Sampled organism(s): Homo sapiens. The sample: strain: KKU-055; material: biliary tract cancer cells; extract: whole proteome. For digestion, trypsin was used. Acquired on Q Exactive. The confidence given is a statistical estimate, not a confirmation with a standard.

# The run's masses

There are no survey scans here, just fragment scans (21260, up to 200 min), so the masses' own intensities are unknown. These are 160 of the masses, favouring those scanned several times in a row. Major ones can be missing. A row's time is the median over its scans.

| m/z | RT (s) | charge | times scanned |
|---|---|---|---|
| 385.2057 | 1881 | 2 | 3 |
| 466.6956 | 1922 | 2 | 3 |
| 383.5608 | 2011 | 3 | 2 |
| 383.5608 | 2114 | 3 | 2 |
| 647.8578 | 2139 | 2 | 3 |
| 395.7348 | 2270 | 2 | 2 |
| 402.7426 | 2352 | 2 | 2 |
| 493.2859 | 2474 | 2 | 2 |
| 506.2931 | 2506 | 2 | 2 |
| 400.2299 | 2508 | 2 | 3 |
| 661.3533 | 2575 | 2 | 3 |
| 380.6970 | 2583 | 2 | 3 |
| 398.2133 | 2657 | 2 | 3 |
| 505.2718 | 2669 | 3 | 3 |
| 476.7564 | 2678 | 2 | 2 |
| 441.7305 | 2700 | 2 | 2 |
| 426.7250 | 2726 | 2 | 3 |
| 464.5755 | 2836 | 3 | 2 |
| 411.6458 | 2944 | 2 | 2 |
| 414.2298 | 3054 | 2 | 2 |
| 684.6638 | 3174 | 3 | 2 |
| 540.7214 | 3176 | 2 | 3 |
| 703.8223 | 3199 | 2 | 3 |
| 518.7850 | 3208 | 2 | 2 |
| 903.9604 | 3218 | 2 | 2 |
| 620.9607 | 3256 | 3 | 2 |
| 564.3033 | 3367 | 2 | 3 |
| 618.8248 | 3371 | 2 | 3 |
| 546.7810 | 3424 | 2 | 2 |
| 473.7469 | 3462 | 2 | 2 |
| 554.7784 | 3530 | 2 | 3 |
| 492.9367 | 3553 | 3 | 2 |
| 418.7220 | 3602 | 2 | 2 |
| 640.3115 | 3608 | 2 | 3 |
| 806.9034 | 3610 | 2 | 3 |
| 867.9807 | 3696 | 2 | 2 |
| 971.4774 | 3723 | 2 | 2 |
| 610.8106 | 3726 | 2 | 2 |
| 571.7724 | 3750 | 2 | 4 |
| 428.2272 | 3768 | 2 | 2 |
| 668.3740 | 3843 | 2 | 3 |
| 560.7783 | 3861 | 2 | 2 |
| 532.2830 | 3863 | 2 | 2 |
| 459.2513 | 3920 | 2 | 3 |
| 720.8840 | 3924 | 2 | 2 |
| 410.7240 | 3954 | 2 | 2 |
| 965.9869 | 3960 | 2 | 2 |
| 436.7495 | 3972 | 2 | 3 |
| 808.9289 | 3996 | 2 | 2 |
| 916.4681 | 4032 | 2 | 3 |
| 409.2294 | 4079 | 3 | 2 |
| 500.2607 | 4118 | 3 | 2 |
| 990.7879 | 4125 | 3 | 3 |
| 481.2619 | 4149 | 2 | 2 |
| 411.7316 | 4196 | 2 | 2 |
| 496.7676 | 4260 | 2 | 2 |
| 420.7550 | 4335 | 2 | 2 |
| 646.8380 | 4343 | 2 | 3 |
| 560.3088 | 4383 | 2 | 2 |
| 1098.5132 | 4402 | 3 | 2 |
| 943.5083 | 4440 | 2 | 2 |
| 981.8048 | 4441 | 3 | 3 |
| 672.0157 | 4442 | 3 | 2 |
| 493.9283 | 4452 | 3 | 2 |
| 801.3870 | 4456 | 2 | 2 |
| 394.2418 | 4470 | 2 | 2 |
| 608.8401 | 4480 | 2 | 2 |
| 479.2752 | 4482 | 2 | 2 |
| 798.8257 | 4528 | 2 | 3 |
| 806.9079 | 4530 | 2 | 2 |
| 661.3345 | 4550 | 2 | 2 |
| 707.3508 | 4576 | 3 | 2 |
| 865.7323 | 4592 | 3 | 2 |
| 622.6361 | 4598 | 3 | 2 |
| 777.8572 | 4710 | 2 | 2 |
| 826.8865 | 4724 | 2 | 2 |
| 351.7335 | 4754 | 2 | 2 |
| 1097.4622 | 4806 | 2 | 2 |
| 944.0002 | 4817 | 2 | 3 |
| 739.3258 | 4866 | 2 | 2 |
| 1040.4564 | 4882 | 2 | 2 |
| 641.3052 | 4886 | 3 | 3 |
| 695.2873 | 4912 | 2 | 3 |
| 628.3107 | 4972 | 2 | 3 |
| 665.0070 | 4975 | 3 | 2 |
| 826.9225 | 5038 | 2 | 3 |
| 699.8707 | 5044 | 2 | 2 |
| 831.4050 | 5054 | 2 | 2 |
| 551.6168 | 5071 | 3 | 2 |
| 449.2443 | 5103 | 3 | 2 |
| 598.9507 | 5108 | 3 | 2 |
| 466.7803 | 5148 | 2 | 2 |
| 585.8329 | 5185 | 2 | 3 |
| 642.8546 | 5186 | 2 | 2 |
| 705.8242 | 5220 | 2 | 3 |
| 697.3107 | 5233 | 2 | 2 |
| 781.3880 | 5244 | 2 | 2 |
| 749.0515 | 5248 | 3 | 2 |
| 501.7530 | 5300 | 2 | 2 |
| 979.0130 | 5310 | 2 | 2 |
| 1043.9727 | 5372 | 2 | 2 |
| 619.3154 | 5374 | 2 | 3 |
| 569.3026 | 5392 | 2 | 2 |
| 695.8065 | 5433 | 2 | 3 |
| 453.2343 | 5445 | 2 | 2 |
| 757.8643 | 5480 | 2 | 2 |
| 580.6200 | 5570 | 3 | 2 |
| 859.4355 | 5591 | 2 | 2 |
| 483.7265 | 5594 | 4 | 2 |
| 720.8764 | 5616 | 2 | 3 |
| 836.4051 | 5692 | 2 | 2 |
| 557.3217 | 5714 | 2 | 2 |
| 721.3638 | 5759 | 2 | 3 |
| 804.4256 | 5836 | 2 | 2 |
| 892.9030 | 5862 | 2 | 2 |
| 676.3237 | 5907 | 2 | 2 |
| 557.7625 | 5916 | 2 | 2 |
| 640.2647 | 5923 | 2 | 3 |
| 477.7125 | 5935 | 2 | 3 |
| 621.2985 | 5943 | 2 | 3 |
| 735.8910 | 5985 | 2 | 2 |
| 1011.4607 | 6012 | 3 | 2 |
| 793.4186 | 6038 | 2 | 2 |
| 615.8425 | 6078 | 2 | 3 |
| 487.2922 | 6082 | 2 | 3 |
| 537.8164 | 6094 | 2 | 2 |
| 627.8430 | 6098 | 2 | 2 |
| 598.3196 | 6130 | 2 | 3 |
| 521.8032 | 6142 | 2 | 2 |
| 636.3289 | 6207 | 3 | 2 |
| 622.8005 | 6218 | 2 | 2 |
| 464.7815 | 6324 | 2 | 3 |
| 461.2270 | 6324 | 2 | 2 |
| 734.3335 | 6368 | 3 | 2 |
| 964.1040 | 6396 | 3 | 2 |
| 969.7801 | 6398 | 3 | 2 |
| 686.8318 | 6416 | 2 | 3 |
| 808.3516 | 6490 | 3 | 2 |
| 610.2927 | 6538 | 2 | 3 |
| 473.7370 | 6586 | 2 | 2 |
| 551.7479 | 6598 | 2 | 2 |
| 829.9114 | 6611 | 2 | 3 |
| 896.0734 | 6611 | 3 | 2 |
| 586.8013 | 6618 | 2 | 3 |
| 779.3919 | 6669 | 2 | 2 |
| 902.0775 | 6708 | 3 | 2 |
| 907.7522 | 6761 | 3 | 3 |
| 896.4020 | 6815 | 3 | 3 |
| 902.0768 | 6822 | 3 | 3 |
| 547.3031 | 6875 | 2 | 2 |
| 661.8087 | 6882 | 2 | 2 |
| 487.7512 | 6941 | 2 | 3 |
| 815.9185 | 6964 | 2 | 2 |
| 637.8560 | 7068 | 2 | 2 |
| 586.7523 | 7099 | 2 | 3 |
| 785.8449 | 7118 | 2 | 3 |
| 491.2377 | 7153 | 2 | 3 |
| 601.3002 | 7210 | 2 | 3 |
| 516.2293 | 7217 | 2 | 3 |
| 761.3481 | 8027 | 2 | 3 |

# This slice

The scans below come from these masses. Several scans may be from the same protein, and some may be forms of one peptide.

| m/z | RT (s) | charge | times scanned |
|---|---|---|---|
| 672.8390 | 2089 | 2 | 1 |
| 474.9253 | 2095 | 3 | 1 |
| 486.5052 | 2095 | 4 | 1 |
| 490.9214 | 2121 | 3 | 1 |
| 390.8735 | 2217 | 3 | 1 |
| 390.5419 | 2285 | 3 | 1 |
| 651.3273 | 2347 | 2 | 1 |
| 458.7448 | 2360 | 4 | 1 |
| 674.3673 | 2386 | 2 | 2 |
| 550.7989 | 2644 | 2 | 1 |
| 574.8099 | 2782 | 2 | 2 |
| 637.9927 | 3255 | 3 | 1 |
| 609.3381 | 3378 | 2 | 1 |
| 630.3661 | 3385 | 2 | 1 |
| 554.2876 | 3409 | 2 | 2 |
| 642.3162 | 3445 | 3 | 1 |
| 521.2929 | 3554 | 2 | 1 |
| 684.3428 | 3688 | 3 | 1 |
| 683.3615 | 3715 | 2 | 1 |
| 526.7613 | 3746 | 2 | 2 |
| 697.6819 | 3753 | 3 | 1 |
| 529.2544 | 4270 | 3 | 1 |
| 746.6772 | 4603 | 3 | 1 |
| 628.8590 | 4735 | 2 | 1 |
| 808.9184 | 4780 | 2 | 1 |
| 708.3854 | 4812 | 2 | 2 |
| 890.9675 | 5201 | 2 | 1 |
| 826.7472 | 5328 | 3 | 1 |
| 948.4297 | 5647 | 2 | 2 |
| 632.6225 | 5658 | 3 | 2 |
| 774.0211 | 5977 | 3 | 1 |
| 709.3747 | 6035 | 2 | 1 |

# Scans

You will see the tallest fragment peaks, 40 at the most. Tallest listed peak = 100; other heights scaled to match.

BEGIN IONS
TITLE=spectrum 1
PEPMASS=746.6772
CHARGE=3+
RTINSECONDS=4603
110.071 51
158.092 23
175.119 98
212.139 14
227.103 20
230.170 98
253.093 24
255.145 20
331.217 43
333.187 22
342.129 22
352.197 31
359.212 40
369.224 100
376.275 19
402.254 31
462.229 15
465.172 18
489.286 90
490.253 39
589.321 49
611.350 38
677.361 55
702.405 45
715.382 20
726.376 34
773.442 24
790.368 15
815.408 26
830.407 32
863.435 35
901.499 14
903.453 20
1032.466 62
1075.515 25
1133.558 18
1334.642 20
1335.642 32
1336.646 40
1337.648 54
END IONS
Assignment: (tmt)-TASPEDSDMPDHDLEPPR, 99%
From: E3 ubiquitin-protein ligase UBR5 (UBR5, O95071)
Fragment matches: 110.071 [imm H] | 158.092 [y1-NH3] | 175.119 [y1] | 227.103 [int(PE)] | 230.170 [tag ion] | 253.093 [int(DH)] | 255.145 [y2-NH3] | 331.217 [b1] | 342.129 [int(PED)] | 352.197 [y3-NH3] | 369.224 [y3] | 402.254 [b2] | 465.172 [int(PDHD)] | 489.286 [b3] | 611.350 [y5] | 715.382 [b5] | 726.376 [y6] | 830.407 [b6] | 863.435 [y7] | 1032.466 [b8] | 1075.515 [y9]

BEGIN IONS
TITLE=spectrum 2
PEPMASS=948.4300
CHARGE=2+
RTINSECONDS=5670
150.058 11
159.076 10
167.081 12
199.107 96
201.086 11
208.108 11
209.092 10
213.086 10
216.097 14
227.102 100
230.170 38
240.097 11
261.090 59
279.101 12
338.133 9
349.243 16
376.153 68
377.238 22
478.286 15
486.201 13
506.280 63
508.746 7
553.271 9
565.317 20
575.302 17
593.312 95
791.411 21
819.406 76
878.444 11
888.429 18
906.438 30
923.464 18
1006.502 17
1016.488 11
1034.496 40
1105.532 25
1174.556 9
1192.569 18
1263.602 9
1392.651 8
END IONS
Assignment: (tmt)-FESPESQASAEQPEM, 99%
From: Vacuolar protein sorting-associated protein 26A (VPS26A, O75436)
Fragment matches: 150.058 [y1] | 159.076 [int(AS)] | 199.107 [int(PE-CO)] | 201.086 [int(AE)] | 209.092 [int(PE-H2O)] | 216.097 [int(SQ)] | 227.102 [int(PE)] | 230.170 [tag ion] | 261.090 [y2-H2O] | 279.101 [y2] | 349.243 [a1] | 376.153 [y3] | 377.238 [b1] | 478.286 [a2] | 486.201 [y4-H2O] | 506.280 [b2] | 565.317 [a3] | 575.302 [b3-H2O] | 593.312 [b3] | 791.411 [a5] | 819.406 [b5] | 878.444 [a6] | 888.429 [b6-H2O] | 906.438 [b6] | 1006.502 [a7] | 1016.488 [b7-H2O] | 1034.496 [b7] | 1105.532 [b8] | 1174.556 [b9-H2O] | 1192.569 [b9] | 1263.602 [b10] | 1392.651 [b11]

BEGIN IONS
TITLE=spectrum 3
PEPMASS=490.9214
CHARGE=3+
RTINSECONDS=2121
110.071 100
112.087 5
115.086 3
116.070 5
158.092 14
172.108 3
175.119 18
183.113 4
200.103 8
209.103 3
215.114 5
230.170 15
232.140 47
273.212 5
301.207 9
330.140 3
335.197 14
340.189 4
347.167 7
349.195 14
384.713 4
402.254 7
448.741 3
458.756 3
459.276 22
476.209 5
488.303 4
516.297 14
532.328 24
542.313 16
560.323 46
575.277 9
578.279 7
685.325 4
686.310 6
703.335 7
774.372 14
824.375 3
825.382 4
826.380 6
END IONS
Assignment: (tmt)-ATGTHAQVEDGR, 99%
From: Pyrroline-5-carboxylate reductase 1, mitochondrial (PYCR1, P32322)
Fragment matches: 110.071 [imm H] | 112.087 [imm R-NH3] | 158.092 [y1-NH3] | 172.108 [int(AQ-CO)] | 175.119 [y1] | 200.103 [int(AQ)] | 209.103 [int(HA)] | 215.114 [y2-NH3] | 230.170 [tag ion] | 232.140 [y2] | 273.212 [a1] | 301.207 [b1] | 330.140 [y3-NH3] | 340.189 [b5-H2O++] | 347.167 [y3] | 349.195 [b5++] | 384.713 [b6++] | 402.254 [b2] | 448.741 [b7++] | 459.276 [b3] | 476.209 [y4] | 532.328 [a4] | 542.313 [b4-H2O] | 560.323 [b4] | 575.277 [y5] | 685.325 [y6-H2O] | 686.310 [y6-NH3] | 703.335 [y6] | 774.372 [y7]

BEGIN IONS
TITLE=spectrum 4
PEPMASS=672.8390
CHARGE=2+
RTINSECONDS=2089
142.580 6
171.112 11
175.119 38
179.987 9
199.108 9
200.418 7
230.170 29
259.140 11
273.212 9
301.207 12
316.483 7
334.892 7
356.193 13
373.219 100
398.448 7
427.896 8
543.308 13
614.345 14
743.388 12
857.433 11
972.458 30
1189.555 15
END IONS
Assignment: (tmt)-ANQAENDPTR, 99%
From: Nuclear receptor corepressor 1 (NCOR1, O75376)
Fragment matches: 171.112 [int(PT-CO)] | 175.119 [y1] | 199.108 [int(PT)] | 230.170 [tag ion] | 259.140 [y2-NH3] | 273.212 [a1] | 301.207 [b1] | 356.193 [y3-NH3] | 373.219 [y3] | 543.308 [b3] | 614.345 [b4] | 743.388 [b5] | 857.433 [b6] | 972.458 [b7]

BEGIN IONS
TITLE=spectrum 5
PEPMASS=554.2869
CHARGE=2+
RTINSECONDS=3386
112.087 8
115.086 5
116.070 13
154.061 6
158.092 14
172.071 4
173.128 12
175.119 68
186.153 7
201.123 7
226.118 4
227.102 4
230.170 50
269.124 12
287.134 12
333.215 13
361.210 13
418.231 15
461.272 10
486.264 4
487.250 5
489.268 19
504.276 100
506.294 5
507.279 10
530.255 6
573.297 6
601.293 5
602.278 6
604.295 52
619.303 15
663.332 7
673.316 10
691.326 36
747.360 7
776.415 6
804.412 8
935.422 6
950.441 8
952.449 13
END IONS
Assignment: (tmt)-MDQISER, 50% / (tmt)-GMEGSLER, 10%
Another sequence also explains some of the peaks.
Fragment matches, assuming the first: 112.087 [imm R-NH3] | 158.092 [y1-NH3] | 173.128 [int(IS-CO)] | 175.119 [y1] | 201.123 [int(IS)] | 230.170 [tag ion] | 287.134 [y2-NH3] | 333.215 [a1] | 361.210 [b1] | 486.264 [y4-H2O] | 487.250 [y4-NH3] | 504.276 [y4] | 604.295 [b3] | 747.360 [y6] | 776.415 [a5] | 804.412 [b5]

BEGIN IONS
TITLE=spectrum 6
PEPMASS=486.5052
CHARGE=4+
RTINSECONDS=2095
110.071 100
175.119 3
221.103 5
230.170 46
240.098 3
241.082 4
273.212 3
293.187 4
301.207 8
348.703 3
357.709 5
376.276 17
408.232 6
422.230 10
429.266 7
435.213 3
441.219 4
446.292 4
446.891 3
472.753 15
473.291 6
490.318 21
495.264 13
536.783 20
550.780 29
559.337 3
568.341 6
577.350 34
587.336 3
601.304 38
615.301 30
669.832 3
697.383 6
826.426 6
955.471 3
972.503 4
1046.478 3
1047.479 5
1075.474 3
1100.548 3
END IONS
Assignment: (tmt)-AQREEEQEHSNK(tmt), 99%
From: Nucleolar GTP-binding protein 2 (GNL2, Q13823)
Fragment matches: 110.071 [imm H] | 230.170 [tag ion] | 273.212 [a1] | 293.187 [b3++] | 301.207 [b1] | 348.703 [b4-H2O++] | 357.709 [b4++] | 376.276 [y1] | 422.230 [b5++] | 429.266 [b2] | 473.291 [y2-NH3] | 490.318 [y2] | 550.780 [b7++] | 559.337 [y3-H2O] | 568.341 [b3-NH3] | 577.350 [y3] | 615.301 [b8++] | 697.383 [b4-NH3] | 826.426 [b5-NH3] | 955.471 [b6-NH3] | 972.503 [b6] | 1100.548 [b7]

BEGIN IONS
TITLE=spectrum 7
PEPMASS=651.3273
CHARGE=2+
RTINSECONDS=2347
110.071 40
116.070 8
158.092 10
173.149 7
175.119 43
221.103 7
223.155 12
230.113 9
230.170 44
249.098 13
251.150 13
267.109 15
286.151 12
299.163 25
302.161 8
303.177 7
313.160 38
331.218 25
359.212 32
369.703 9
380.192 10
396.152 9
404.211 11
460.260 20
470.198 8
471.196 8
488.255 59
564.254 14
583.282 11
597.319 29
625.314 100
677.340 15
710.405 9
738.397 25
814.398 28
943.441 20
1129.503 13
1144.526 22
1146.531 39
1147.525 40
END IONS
Assignment: (tmt)-EEHLC(cam)TQR, 99%
From: Isoform 2 of Tropomyosin alpha-3 chain (TPM3, P06753-2)
Fragment matches: 110.071 [imm H] | 158.092 [y1-NH3] | 175.119 [y1] | 223.155 [int(HL-CO)] | 230.113 [int(TQ)] | 230.170 [tag ion] | 249.098 [int(EH-H2O)] | 251.150 [int(HL)] | 267.109 [int(EH)] | 286.151 [y2-NH3] | 303.177 [y2] | 331.218 [a1] | 359.212 [b1] | 369.703 [b4++] | 380.192 [int(EHL)] | 460.260 [a2] | 488.255 [b2] | 564.254 [y4] | 597.319 [a3] | 625.314 [b3] | 677.340 [y5] | 710.405 [a4] | 738.397 [b4] | 814.398 [y6] | 943.441 [y7]

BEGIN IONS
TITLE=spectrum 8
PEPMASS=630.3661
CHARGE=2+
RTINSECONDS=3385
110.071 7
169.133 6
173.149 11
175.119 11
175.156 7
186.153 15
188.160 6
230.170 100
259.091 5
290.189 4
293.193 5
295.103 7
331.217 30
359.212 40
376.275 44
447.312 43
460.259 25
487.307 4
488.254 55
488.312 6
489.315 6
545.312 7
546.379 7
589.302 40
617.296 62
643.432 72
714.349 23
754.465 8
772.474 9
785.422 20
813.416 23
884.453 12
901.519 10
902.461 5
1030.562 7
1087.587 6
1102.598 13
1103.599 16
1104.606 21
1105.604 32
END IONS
Assignment: (tmt)-EEEPVAK(tmt), 99%
From: Abasic site processing protein HMCES (HMCES, Q96FZ2)
Fragment matches: 230.170 [tag ion] | 259.091 [int(EE)] | 331.217 [a1] | 359.212 [b1] | 376.275 [y1] | 447.312 [y2] | 460.259 [a2] | 488.254 [b2] | 546.379 [y3] | 589.302 [a3] | 617.296 [b3] | 643.432 [y4] | 714.349 [b4] | 754.465 [y5-H2O] | 772.474 [y5] | 785.422 [a5] | 813.416 [b5] | 884.453 [b6] | 901.519 [y6]

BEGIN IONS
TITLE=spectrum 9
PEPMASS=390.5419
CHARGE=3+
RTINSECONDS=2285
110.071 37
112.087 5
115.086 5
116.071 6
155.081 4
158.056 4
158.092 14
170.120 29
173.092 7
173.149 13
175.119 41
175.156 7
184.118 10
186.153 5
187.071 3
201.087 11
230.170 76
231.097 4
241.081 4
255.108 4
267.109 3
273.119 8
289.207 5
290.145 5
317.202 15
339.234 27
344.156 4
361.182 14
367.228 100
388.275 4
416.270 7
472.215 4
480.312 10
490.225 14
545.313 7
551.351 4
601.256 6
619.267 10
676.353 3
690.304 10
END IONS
Assignment: (tmt)-HIAEEADR, 99%
From: Isoform 2 of Tropomyosin alpha-3 chain (TPM3, P06753-2) (or a close relative)
Fragment matches: 110.071 [imm H] | 112.087 [imm R-NH3] | 158.092 [y1-NH3] | 173.092 [int(AE-CO)] | 175.119 [y1] | 184.118 [b1++] | 187.071 [int(AD)] | 201.087 [int(AE)] | 230.170 [tag ion] | 273.119 [y2-NH3] | 290.145 [y2] | 339.234 [a1] | 344.156 [y3-NH3] | 361.182 [y3] | 367.228 [b1] | 472.215 [y4-H2O] | 480.312 [b2] | 490.225 [y4] | 551.351 [b3] | 601.256 [y5-H2O] | 619.267 [y5] | 690.304 [y6]

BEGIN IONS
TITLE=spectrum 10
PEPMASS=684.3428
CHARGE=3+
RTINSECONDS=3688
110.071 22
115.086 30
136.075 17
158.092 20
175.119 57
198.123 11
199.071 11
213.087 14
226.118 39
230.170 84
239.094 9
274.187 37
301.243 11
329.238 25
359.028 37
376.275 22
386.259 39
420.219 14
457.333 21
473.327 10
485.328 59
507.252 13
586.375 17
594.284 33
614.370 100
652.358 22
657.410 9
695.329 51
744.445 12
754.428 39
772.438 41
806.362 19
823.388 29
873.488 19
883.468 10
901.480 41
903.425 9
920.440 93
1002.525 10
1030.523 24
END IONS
Assignment: (tmt)-VGVEASEETPQTSSSSAR, 99%
From: GRB10-interacting GYF protein 2 (GIGYF2, Q6Y7W6)
Fragment matches: 158.092 [y1-NH3] | 175.119 [y1] | 198.123 [int(PQ-CO)] | 226.118 [int(PQ)] | 230.170 [tag ion] | 301.243 [a1] | 329.238 [b1] | 386.259 [b2] | 420.219 [y4] | 457.333 [a3] | 485.328 [b3] | 507.252 [y5] | 586.375 [a4] | 594.284 [y6] | 614.370 [b4] | 695.329 [y7] | 744.445 [a6] | 754.428 [b6-H2O] | 772.438 [b6] | 806.362 [y8-NH3] | 823.388 [y8] | 873.488 [a7] | 883.468 [b7-H2O] | 901.480 [b7] | 920.440 [y9] | 1002.525 [a8] | 1030.523 [b8]

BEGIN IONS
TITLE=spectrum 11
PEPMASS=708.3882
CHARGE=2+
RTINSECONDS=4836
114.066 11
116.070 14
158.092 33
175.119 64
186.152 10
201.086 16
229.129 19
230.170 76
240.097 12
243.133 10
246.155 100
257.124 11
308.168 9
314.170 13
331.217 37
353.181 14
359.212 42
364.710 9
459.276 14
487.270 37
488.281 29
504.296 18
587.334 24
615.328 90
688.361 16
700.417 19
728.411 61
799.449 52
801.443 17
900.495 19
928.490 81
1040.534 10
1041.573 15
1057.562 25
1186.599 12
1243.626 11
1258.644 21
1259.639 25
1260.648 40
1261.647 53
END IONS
Assignment: (tmt)-EQQLAEIEAR, 99%
From: BOS complex subunit NOMO1 (NOMO1, Q15155) (or a close relative)
Fragment matches: 158.092 [y1-NH3] | 175.119 [y1] | 201.086 [int(AE)] | 229.129 [y2-NH3] | 230.170 [tag ion] | 243.133 [int(EI)] | 246.155 [y2] | 257.124 [int(QQ)] | 314.170 [int(LAE)] | 331.217 [a1] | 359.212 [b1] | 459.276 [a2] | 487.270 [b2] | 488.281 [y4] | 587.334 [a3] | 615.328 [b3] | 688.361 [y6] | 700.417 [a4] | 728.411 [b4] | 799.449 [b5] | 801.443 [y7] | 900.495 [a6] | 928.490 [b6] | 1040.534 [y9-NH3] | 1041.573 [b7] | 1057.562 [y9]

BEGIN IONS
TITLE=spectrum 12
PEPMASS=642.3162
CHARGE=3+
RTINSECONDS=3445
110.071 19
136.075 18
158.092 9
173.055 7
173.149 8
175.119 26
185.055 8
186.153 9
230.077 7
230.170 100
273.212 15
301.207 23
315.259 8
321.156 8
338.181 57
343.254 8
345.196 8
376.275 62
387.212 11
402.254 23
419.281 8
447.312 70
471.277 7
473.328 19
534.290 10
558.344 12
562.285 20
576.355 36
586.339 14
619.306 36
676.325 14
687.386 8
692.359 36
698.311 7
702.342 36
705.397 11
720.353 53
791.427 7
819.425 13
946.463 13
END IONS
Assignment: (tmt)-ATC(cam)GTVGDDNEEAK(tmt), 99%
From: Coilin (COIL, P38432)
Fragment matches: 173.055 [int(GD)] | 230.077 [int(DN)] | 230.170 [tag ion] | 273.212 [a1] | 301.207 [b1] | 376.275 [y1] | 402.254 [b2] | 447.312 [y2] | 534.290 [a3] | 558.344 [y3-H2O] | 562.285 [b3] | 576.355 [y3] | 619.306 [b4] | 687.386 [y4-H2O] | 692.359 [a5] | 702.342 [b5-H2O] | 705.397 [y4] | 720.353 [b5] | 791.427 [a6] | 819.425 [b6]

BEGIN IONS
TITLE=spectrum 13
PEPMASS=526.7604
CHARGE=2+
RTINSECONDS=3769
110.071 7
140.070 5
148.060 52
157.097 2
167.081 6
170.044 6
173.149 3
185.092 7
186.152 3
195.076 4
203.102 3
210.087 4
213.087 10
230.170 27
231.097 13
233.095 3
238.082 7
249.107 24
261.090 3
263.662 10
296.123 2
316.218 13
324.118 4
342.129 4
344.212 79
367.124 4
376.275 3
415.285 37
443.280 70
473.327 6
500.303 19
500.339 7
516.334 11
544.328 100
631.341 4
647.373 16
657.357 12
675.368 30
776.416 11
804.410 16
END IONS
Assignment: (tmt)-NVTMETE, 99%
From: Signal recognition particle 9 kDa protein (SRP9, P49458)
Fragment matches: 148.060 [y1] | 230.170 [tag ion] | 231.097 [y2-H2O] | 233.095 [int(TM)] | 249.107 [y2] | 261.090 [int(ME)] | 316.218 [a1] | 344.212 [b1] | 415.285 [a2] | 443.280 [b2] | 516.334 [a3] | 544.328 [b3] | 647.373 [a4] | 657.357 [b4-H2O] | 675.368 [b4] | 776.416 [a5] | 804.410 [b5]

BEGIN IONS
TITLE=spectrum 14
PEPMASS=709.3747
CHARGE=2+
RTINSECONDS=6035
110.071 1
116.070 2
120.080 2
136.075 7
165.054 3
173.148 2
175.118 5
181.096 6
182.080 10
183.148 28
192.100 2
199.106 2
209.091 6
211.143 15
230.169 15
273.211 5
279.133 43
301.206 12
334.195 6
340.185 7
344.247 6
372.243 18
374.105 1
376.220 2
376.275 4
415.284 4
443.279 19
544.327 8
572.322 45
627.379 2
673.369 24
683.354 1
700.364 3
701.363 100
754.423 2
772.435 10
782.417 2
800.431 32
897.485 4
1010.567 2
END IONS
Assignment: none found

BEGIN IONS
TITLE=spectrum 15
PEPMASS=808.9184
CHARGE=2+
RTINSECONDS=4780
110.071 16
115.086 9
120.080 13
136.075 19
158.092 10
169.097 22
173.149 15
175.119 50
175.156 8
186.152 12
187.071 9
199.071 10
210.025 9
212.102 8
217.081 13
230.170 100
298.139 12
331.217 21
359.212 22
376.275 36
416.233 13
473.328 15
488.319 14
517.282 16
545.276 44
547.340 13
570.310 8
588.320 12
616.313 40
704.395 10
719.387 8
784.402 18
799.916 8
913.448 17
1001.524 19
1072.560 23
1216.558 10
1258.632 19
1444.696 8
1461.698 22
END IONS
Assignment: (tmt)-EGEAPAESESLLR, 99%
From: DNA excision repair protein ERCC-5 (ERCC5, P28715)
Fragment matches: 158.092 [y1-NH3] | 169.097 [int(AP)] | 175.119 [y1] | 187.071 [int(GE)] | 199.071 [int(ES-H2O)] | 217.081 [int(ES)] | 230.170 [tag ion] | 298.139 [int(EAP)] | 331.217 [a1] | 359.212 [b1] | 416.233 [b2] | 488.319 [y4] | 517.282 [a3] | 545.276 [b3] | 588.320 [a4] | 616.313 [b4] | 704.395 [y6] | 784.402 [b6] | 799.916 [parent-H2O++] | 913.448 [b7] | 1001.524 [y9] | 1072.560 [y10] | 1216.558 [b10] | 1258.632 [y12]

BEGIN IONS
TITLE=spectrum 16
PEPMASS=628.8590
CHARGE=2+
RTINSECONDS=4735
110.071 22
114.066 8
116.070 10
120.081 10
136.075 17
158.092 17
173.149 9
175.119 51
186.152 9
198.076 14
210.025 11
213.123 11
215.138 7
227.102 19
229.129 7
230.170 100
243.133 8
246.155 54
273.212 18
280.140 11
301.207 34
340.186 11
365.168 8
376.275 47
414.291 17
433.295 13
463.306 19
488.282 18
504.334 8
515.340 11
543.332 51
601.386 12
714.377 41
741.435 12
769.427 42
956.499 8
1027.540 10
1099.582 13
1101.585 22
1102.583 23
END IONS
Assignment: (tmt)-ALEPELEAR, 99%
From: Dolichyl-diphosphooligosaccharide--protein glycosyltransferase subunit 1 (RPN1, P04843)
Fragment matches: 158.092 [y1-NH3] | 175.119 [y1] | 215.138 [int(LE-CO)] | 227.102 [int(EP)] | 229.129 [y2-NH3] | 230.170 [tag ion] | 243.133 [int(LE)] | 246.155 [y2] | 273.212 [a1] | 301.207 [b1] | 340.186 [int(LEP)] | 414.291 [b2] | 488.282 [y4] | 515.340 [a3] | 543.332 [b3] | 714.377 [y6] | 741.435 [a5] | 769.427 [b5] | 956.499 [y8]

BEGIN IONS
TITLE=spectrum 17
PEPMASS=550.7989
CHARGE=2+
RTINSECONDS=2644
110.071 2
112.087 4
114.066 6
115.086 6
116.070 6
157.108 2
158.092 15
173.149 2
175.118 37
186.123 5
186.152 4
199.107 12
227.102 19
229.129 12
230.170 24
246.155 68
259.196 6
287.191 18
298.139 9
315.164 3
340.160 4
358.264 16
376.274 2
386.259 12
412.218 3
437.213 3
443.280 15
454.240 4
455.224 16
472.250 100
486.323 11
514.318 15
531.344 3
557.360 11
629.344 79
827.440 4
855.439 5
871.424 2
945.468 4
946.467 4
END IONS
Assignment: (tmt)-GVGADPEAR, 99%
From: Ribosomal RNA processing protein 1 homolog A (RRP1, P56182)
Fragment matches: 112.087 [imm R-NH3] | 157.108 [y1-H2O] | 158.092 [y1-NH3] | 175.118 [y1] | 199.107 [int(PE-CO)] | 227.102 [int(PE)] | 229.129 [y2-NH3] | 230.170 [tag ion] | 246.155 [y2] | 259.196 [a1] | 287.191 [b1] | 298.139 [int(PEA)] | 358.264 [a2] | 386.259 [b2] | 443.280 [b3] | 454.240 [y4-H2O] | 455.224 [y4-NH3] | 472.250 [y4] | 486.323 [a4] | 514.318 [b4] | 629.344 [b5] | 827.440 [a7] | 855.439 [b7]

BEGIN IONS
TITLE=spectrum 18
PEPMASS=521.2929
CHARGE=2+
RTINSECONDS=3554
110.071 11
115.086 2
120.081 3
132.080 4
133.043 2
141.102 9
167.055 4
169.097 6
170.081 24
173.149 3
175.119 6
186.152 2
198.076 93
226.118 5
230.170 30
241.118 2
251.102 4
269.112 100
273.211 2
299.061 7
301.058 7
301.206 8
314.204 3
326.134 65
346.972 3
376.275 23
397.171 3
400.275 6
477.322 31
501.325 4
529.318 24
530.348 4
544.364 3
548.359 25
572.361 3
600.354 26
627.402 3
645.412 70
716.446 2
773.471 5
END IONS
Assignment: (tmt)-AVEAPPQT, 90%
From: Deoxynucleotidyltransferase terminal-interacting protein 1 (DNTTIP1, Q9H147)
Fragment matches: 230.170 [tag ion] | 273.211 [a1] | 301.206 [b1] | 400.275 [b2] | 501.325 [a3] | 529.318 [b3] | 572.361 [a4] | 600.354 [b4]

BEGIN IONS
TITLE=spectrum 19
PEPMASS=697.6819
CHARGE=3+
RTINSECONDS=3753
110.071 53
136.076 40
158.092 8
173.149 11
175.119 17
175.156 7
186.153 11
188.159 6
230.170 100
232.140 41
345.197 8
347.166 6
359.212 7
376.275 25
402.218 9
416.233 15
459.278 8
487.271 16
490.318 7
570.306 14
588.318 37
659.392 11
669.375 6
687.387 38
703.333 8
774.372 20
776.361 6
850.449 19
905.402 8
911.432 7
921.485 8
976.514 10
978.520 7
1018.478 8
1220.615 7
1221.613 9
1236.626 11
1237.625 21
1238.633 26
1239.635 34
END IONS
Against scan 3, the neutral mass is about 620.28 Da heavier. Recurring here: scan 3's y1, y2, y3, y6 and y7. Moved by the same mass: that scan's b1 to 921.485 (b7 here).
Assignment: (tmt)-EGATVYATGTHAQVEDGR, 99%
From: Pyrroline-5-carboxylate reductase 1, mitochondrial (PYCR1, P32322)
Fragment matches: 110.071 [imm H] | 136.076 [imm Y] | 158.092 [y1-NH3] | 175.119 [y1] | 230.170 [tag ion] | 232.140 [y2] | 347.166 [y3] | 359.212 [b1] | 416.233 [b2] | 459.278 [a3] | 487.271 [b3] | 570.306 [b4-H2O] | 588.318 [b4] | 659.392 [a5] | 669.375 [b5-H2O] | 687.387 [b5] | 703.333 [y6] | 774.372 [y7] | 850.449 [b6] | 911.432 [y8] | 921.485 [b7]

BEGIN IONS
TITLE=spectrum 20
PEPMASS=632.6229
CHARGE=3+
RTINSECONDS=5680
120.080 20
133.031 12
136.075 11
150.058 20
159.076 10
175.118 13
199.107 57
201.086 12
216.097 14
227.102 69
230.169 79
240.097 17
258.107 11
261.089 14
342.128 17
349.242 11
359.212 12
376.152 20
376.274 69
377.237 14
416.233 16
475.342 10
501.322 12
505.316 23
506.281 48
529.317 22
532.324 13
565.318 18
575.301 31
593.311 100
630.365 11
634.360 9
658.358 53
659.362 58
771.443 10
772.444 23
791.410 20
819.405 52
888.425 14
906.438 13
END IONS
The same neutral mass as scan 2, at another charge and at about the same time. The peaks in common include that scan's b1, b2, b3, b5, b6, y1 and y3.
Assignment: (tmt)-FESPESQASAEQPEM, 99%
From: Vacuolar protein sorting-associated protein 26A (VPS26A, O75436)
Fragment matches: 120.080 [imm F] | 150.058 [y1] | 230.169 [tag ion] | 261.089 [y2-H2O] | 349.242 [a1] | 376.152 [y3] | 377.237 [b1] | 506.281 [b2] | 565.318 [a3] | 575.301 [b3-H2O] | 593.311 [b3] | 791.410 [a5] | 819.405 [b5] | 888.425 [b6-H2O] | 906.438 [b6]

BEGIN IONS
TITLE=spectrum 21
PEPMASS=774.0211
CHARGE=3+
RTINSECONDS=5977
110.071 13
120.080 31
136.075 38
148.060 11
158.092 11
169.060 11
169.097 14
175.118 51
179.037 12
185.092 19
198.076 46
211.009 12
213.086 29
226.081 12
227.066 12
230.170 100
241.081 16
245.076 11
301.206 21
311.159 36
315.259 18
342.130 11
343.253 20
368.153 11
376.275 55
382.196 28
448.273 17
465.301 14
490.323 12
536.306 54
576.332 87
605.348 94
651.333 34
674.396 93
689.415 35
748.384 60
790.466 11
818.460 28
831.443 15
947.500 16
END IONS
Assignment: (tmt)-AFQLEEGEET(ph)EPDC(cam)K(tmt), 99%
From: Coilin (COIL, P38432)
Fragment matches: 120.080 [imm F] | 230.170 [tag ion] | 301.206 [b1] | 342.130 [int(EPD)] | 376.275 [y1] | 448.273 [b2] | 536.306 [y2] | 576.332 [b3] | 651.333 [y3] | 689.415 [b4] | 748.384 [y4] | 790.466 [a5] | 818.460 [b5] | 947.500 [b6]

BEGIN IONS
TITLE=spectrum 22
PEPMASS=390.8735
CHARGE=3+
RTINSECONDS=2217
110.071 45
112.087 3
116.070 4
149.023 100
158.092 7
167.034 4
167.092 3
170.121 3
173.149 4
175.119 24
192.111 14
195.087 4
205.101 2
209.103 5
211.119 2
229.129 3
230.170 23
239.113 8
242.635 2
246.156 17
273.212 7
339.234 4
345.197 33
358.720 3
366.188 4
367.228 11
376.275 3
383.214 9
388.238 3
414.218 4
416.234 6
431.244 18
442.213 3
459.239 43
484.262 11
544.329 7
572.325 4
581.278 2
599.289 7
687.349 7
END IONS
Assignment: (tmt)-N(deam)NIDTHAR, 95%
From: Nardilysin (NRDC, O43847)
Fragment matches: 110.071 [imm H] | 112.087 [imm R-NH3] | 158.092 [y1-NH3] | 175.119 [y1] | 192.111 [y3++] | 209.103 [int(HA)] | 211.119 [int(TH-CO)] | 229.129 [y2-NH3] | 230.170 [tag ion] | 239.113 [int(TH)] | 242.635 [y4++] | 246.156 [y2] | 345.197 [b1] | 366.188 [y3-NH3] | 383.214 [y3] | 431.244 [a2] | 442.213 [b2-NH3] | 459.239 [b2] | 484.262 [y4] | 544.329 [a3] | 572.325 [b3] | 581.278 [y5-H2O] | 599.289 [y5] | 687.349 [b4]

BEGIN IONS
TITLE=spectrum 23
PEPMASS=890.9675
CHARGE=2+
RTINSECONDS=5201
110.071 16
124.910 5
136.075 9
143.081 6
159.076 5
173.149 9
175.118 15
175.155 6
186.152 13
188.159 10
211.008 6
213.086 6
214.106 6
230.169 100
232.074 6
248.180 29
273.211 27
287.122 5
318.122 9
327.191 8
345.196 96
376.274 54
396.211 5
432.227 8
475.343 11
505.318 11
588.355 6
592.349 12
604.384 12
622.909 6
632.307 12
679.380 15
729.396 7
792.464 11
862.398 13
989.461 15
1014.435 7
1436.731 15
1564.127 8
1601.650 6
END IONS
Assignment: (tmt)-N(deam)SAEEEVLSSEK(tmt), 99%
From: PHD finger protein 14 (PHF14, O94880)
Fragment matches: 230.169 [tag ion] | 345.196 [b1] | 376.274 [y1] | 432.227 [b2] | 505.318 [y2] | 592.349 [y3] | 632.307 [b4] | 679.380 [y4] | 792.464 [y5] | 989.461 [b7] | 1436.731 [y11]

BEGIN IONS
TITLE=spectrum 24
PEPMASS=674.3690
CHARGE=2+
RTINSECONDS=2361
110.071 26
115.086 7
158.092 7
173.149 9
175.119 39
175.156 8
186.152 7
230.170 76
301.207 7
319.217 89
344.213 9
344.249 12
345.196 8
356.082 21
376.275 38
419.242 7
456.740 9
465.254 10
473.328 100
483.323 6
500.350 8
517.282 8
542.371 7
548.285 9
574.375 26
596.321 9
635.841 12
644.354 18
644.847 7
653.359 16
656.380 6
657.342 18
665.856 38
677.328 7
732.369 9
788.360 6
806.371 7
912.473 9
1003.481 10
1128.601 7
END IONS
Assignment: (tmt)-RREEEMIR, 99%
From: Paraspeckle component 1 (PSPC1, Q8WXF1)
Fragment matches: 158.092 [y1-NH3] | 175.119 [y1] | 230.170 [tag ion] | 419.242 [y3] | 456.740 [b5-NH3++] | 465.254 [b5++] | 542.371 [b2] | 548.285 [y4] | 665.856 [parent-NH3++] | 677.328 [y5] | 788.360 [y6-H2O] | 806.371 [y6] | 912.473 [b5-NH3]

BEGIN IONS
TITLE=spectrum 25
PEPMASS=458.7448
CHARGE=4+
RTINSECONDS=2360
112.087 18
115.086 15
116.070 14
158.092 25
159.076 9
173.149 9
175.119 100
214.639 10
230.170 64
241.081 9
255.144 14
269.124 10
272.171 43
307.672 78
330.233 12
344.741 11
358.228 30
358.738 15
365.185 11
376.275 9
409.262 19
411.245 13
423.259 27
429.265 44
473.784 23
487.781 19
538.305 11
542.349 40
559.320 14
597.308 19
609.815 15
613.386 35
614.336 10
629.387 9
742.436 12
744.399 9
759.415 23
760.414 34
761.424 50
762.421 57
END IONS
Assignment: (tmt)-K(tmt)EEEEN(deam)GERPR, 99%
From: PHD finger protein 14 (PHF14, O94880)
Fragment matches: 112.087 [imm R-NH3] | 158.092 [y1-NH3] | 175.119 [y1] | 214.639 [y3++] | 230.170 [tag ion] | 255.144 [y2-NH3] | 272.171 [y2] | 307.672 [y5++] | 358.738 [b2++] | 365.185 [y6++] | 411.245 [y3-NH3] | 423.259 [b3++] | 487.781 [b4++] | 597.308 [y5-NH3] | 609.815 [b6++] | 614.336 [y5]

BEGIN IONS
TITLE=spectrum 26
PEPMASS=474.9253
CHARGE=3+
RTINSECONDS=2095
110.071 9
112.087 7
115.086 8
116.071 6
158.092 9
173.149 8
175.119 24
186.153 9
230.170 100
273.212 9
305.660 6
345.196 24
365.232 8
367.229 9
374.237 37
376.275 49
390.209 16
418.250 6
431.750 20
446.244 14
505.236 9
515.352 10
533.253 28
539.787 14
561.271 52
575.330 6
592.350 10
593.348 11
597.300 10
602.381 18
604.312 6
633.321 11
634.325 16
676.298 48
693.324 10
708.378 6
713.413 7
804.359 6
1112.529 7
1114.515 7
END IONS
Assignment: (tmt)-DTDDQSRK(tmt), 99%
From: Protein phosphatase EYA3 (EYA3, Q99504)
Fragment matches: 112.087 [imm R-NH3] | 230.170 [tag ion] | 345.196 [b1] | 365.232 [y4-H2O++] | 374.237 [y4++] | 376.275 [y1] | 418.250 [a2] | 431.750 [y5++] | 446.244 [b2] | 515.352 [y2-NH3] | 539.787 [y7++] | 561.271 [b3] | 602.381 [y3-NH3] | 676.298 [b4] | 804.359 [b5]

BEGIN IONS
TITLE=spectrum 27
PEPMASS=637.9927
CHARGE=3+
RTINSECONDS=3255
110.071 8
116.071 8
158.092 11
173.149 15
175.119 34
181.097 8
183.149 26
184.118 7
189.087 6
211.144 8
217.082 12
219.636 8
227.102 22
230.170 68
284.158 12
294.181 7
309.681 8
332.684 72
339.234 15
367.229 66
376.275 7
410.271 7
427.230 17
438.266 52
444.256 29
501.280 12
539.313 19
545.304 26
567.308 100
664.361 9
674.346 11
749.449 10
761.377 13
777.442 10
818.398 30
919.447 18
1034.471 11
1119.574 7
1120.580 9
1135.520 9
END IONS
Assignment: (tmt)-HAEPLTDTGSETPTAR, 99%
From: Glutamate-rich protein 1 (ERICH1, Q86X53)
Fragment matches: 110.071 [imm H] | 158.092 [y1-NH3] | 175.119 [y1] | 183.149 [int(PL-CO)] | 184.118 [b1++] | 189.087 [int(TD-CO)] | 211.144 [int(PL)] | 217.082 [int(TD)] | 219.636 [b2++] | 227.102 [int(EP)] | 230.170 [tag ion] | 284.158 [b3++] | 332.684 [b4++] | 339.234 [a1] | 367.229 [b1] | 410.271 [a2] | 427.230 [y4-NH3] | 438.266 [b2] | 444.256 [y4] | 539.313 [a3] | 545.304 [y5] | 567.308 [b3] | 664.361 [b4] | 674.346 [y6] | 749.449 [a5] | 761.377 [y7] | 777.442 [b5] | 818.398 [y8] | 919.447 [y9] | 1034.471 [y10] | 1135.520 [y11]

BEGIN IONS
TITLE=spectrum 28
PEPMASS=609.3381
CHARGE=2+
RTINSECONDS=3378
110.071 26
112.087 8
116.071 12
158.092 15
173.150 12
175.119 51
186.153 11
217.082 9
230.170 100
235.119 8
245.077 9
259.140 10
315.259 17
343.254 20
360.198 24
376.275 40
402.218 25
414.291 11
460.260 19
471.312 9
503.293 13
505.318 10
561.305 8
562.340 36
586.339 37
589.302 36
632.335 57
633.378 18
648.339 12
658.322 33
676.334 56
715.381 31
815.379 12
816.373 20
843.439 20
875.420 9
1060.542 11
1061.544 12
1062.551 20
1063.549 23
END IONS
Assignment: (tmt)-LAGN(deam)EQVTR, 98%
From: Ribosomal RNA processing protein 1 homolog A (RRP1, P56182)
Fragment matches: 112.087 [imm R-NH3] | 158.092 [y1-NH3] | 175.119 [y1] | 230.170 [tag ion] | 259.140 [y2-NH3] | 315.259 [a1] | 343.254 [b1] | 414.291 [b2] | 471.312 [b3] | 503.293 [y4] | 586.339 [b4] | 632.335 [y5] | 715.381 [b5] | 843.439 [b6] | 875.420 [y8]

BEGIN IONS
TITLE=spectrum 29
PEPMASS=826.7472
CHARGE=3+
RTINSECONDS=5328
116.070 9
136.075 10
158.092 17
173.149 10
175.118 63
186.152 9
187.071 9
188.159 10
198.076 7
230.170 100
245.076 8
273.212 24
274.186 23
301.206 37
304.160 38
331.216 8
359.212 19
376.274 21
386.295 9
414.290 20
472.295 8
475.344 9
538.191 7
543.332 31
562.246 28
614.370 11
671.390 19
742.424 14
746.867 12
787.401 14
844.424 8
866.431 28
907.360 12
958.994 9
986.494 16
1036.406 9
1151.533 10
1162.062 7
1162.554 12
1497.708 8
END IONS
Assignment: (tmt)-AIEAGAEDVK(tmt)ETEDEEER, 99%
From: Translational activator of cytochrome c oxidase 1 (TACO1, Q9BSH4)
Fragment matches: 158.092 [y1-NH3] | 175.118 [y1] | 230.170 [tag ion] | 245.076 [int(ED)] | 273.212 [a1] | 301.206 [b1] | 304.160 [y2] | 386.295 [a2] | 414.290 [b2] | 543.332 [b3] | 562.246 [y4] | 614.370 [b4] | 671.390 [b5] | 742.424 [b6] | 746.867 [y10++] | 907.360 [y7] | 958.994 [b14++] | 986.494 [b8] | 1036.406 [y8]

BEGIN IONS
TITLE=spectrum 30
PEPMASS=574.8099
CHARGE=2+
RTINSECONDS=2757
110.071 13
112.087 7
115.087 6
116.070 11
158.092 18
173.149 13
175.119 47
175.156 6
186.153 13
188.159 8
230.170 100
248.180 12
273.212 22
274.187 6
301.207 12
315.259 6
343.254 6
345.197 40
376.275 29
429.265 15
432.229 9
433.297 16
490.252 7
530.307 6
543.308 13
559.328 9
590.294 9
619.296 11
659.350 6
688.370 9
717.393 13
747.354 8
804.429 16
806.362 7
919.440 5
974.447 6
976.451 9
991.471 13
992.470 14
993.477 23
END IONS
Assignment: (tmt)-ISEETNAR, 95%
From: Structural maintenance of chromosomes protein 6 (SMC6, Q96SB8)
Fragment matches: 112.087 [imm R-NH3] | 158.092 [y1-NH3] | 175.119 [y1] | 230.170 [tag ion] | 315.259 [a1] | 343.254 [b1] | 559.328 [b3] | 590.294 [y5] | 688.370 [b4] | 806.362 [y7]

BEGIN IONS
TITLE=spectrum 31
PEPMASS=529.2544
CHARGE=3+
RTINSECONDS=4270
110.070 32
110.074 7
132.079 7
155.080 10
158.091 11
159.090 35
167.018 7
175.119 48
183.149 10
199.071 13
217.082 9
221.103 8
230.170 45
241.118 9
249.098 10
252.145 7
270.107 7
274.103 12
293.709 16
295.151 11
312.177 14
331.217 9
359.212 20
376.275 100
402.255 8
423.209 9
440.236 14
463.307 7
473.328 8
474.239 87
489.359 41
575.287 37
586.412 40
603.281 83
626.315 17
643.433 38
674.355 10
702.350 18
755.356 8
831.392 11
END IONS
Assignment: (tmt)-EDEVEEWQHR, 99%
From: Ezrin (EZR, P15311)
Fragment matches: 110.070 [imm H] | 158.091 [y1-NH3] | 159.090 [imm W] | 175.119 [y1] | 230.170 [tag ion] | 295.151 [y2-NH3] | 312.177 [y2] | 331.217 [a1] | 359.212 [b1] | 423.209 [y3-NH3] | 440.236 [y3] | 474.239 [b2] | 575.287 [a3] | 603.281 [b3] | 626.315 [y4] | 674.355 [a4] | 702.350 [b4] | 755.356 [y5] | 831.392 [b5]

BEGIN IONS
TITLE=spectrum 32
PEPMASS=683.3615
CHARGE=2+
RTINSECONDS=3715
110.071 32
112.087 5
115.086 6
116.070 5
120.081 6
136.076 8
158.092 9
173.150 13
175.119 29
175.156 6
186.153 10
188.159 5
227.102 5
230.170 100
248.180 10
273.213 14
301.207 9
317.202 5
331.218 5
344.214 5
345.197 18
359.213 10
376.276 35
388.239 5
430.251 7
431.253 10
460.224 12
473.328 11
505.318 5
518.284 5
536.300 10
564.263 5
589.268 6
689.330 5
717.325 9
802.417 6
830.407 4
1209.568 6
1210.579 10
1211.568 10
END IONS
Assignment: (tmt)-DDEQLC(cam)K(tmt), 90%
From: Structural maintenance of chromosomes protein 6 (SMC6, Q96SB8)
Fragment matches: 230.170 [tag ion] | 317.202 [a1] | 345.197 [b1] | 376.276 [y1] | 460.224 [b2] | 589.268 [b3] | 689.330 [a4] | 717.325 [b4] | 802.417 [a5] | 830.407 [b5]

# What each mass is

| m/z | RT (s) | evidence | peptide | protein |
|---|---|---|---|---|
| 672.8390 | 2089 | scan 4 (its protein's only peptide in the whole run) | (tmt)-ANQAENDPTR | NCOR1 (rests on one peptide) |
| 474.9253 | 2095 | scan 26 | (tmt)-DTDDQSRK(tmt) | EYA3 |
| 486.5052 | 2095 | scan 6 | (tmt)-AQREEEQEHSNK(tmt) | GNL2 |
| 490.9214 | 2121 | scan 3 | (tmt)-ATGTHAQVEDGR | PYCR1 |
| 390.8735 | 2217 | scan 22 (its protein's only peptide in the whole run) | (tmt)-N(deam)NIDTHAR | NRDC (rests on one peptide) |
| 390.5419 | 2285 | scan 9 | (tmt)-HIAEEADR | TPM3 (or a close relative) |
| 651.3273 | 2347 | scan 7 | (tmt)-EEHLC(cam)TQR | TPM3 |
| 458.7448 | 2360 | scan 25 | (tmt)-K(tmt)EEEEN(deam)GERPR | PHF14 |
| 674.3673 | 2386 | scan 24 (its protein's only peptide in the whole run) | (tmt)-RREEEMIR | PSPC1 (rests on one peptide) |
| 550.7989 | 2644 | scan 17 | (tmt)-GVGADPEAR | RRP1 |
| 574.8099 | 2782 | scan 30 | (tmt)-ISEETNAR | SMC6 |
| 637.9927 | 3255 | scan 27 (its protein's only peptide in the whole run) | (tmt)-HAEPLTDTGSETPTAR | ERICH1 (rests on one peptide) |
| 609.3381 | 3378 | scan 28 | (tmt)-LAGN(deam)EQVTR | RRP1 |
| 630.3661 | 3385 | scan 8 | (tmt)-EEEPVAK(tmt) | HMCES |
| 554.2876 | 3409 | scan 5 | (tmt)-MDQISER (only a guess) | - |
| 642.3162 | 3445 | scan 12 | (tmt)-ATC(cam)GTVGDDNEEAK(tmt) | COIL |
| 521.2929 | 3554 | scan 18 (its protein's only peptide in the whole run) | (tmt)-AVEAPPQT | DNTTIP1 (rests on one peptide) |
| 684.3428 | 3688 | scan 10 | (tmt)-VGVEASEETPQTSSSSAR | GIGYF2 |
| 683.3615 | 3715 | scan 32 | (tmt)-DDEQLC(cam)K(tmt) | SMC6 |
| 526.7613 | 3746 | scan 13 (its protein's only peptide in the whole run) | (tmt)-NVTMETE | SRP9 (rests on one peptide) |
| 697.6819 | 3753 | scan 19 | (tmt)-EGATVYATGTHAQVEDGR | PYCR1 |
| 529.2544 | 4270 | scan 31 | (tmt)-EDEVEEWQHR | EZR |
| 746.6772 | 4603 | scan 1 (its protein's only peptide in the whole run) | (tmt)-TASPEDSDMPDHDLEPPR | UBR5 (rests on one peptide) |
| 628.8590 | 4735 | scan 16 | (tmt)-ALEPELEAR | RPN1 |
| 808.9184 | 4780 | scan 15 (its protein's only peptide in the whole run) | (tmt)-EGEAPAESESLLR | ERCC5 (rests on one peptide) |
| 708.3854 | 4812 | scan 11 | (tmt)-EQQLAEIEAR | NOMO1 (or a close relative) |
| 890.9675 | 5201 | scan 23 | (tmt)-N(deam)SAEEEVLSSEK(tmt) | PHF14 |
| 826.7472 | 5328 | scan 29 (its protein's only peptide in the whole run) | (tmt)-AIEAGAEDVK(tmt)ETEDEEER | TACO1 (rests on one peptide) |
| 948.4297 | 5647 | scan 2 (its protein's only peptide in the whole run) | (tmt)-FESPESQASAEQPEM | VPS26A (rests on one peptide) |
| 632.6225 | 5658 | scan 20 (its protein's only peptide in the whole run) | (tmt)-FESPESQASAEQPEM | VPS26A (rests on one peptide) |
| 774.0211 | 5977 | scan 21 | (tmt)-AFQLEEGEET(ph)EPDC(cam)K(tmt) | COIL |
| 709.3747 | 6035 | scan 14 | not assigned | - |

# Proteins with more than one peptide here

- Scans 3 and 19: 2 peptides of Pyrroline-5-carboxylate reductase 1, mitochondrial (PYCR1, P32322). These scans cover residues 130-147 of its 319 residues.
- Scans 7 and 9: 2 peptides of Isoform 2 of Tropomyosin alpha-3 chain (TPM3, P06753-2). These scans cover residues 117-124 and 229-236 of its 248 residues. 1 of the peptides could also come from a close relative.
- Scans 12 and 21: 2 peptides of Coilin (COIL, P38432). These scans cover residues 113-127 and 168-181 of its 576 residues.
- Scans 17 and 28: 2 peptides of Ribosomal RNA processing protein 1 homolog A (RRP1, P56182). These scans cover residues 17-25 and 395-403 of its 461 residues.
- Scans 23 and 25: 2 peptides of PHD finger protein 14 (PHF14, O94880). These scans cover residues 83-94 and 102-112 of its 948 residues.
- Scans 30 and 32: 2 peptides of Structural maintenance of chromosomes protein 6 (SMC6, Q96SB8). These scans cover residues 335-342 and 380-386 of its 1091 residues.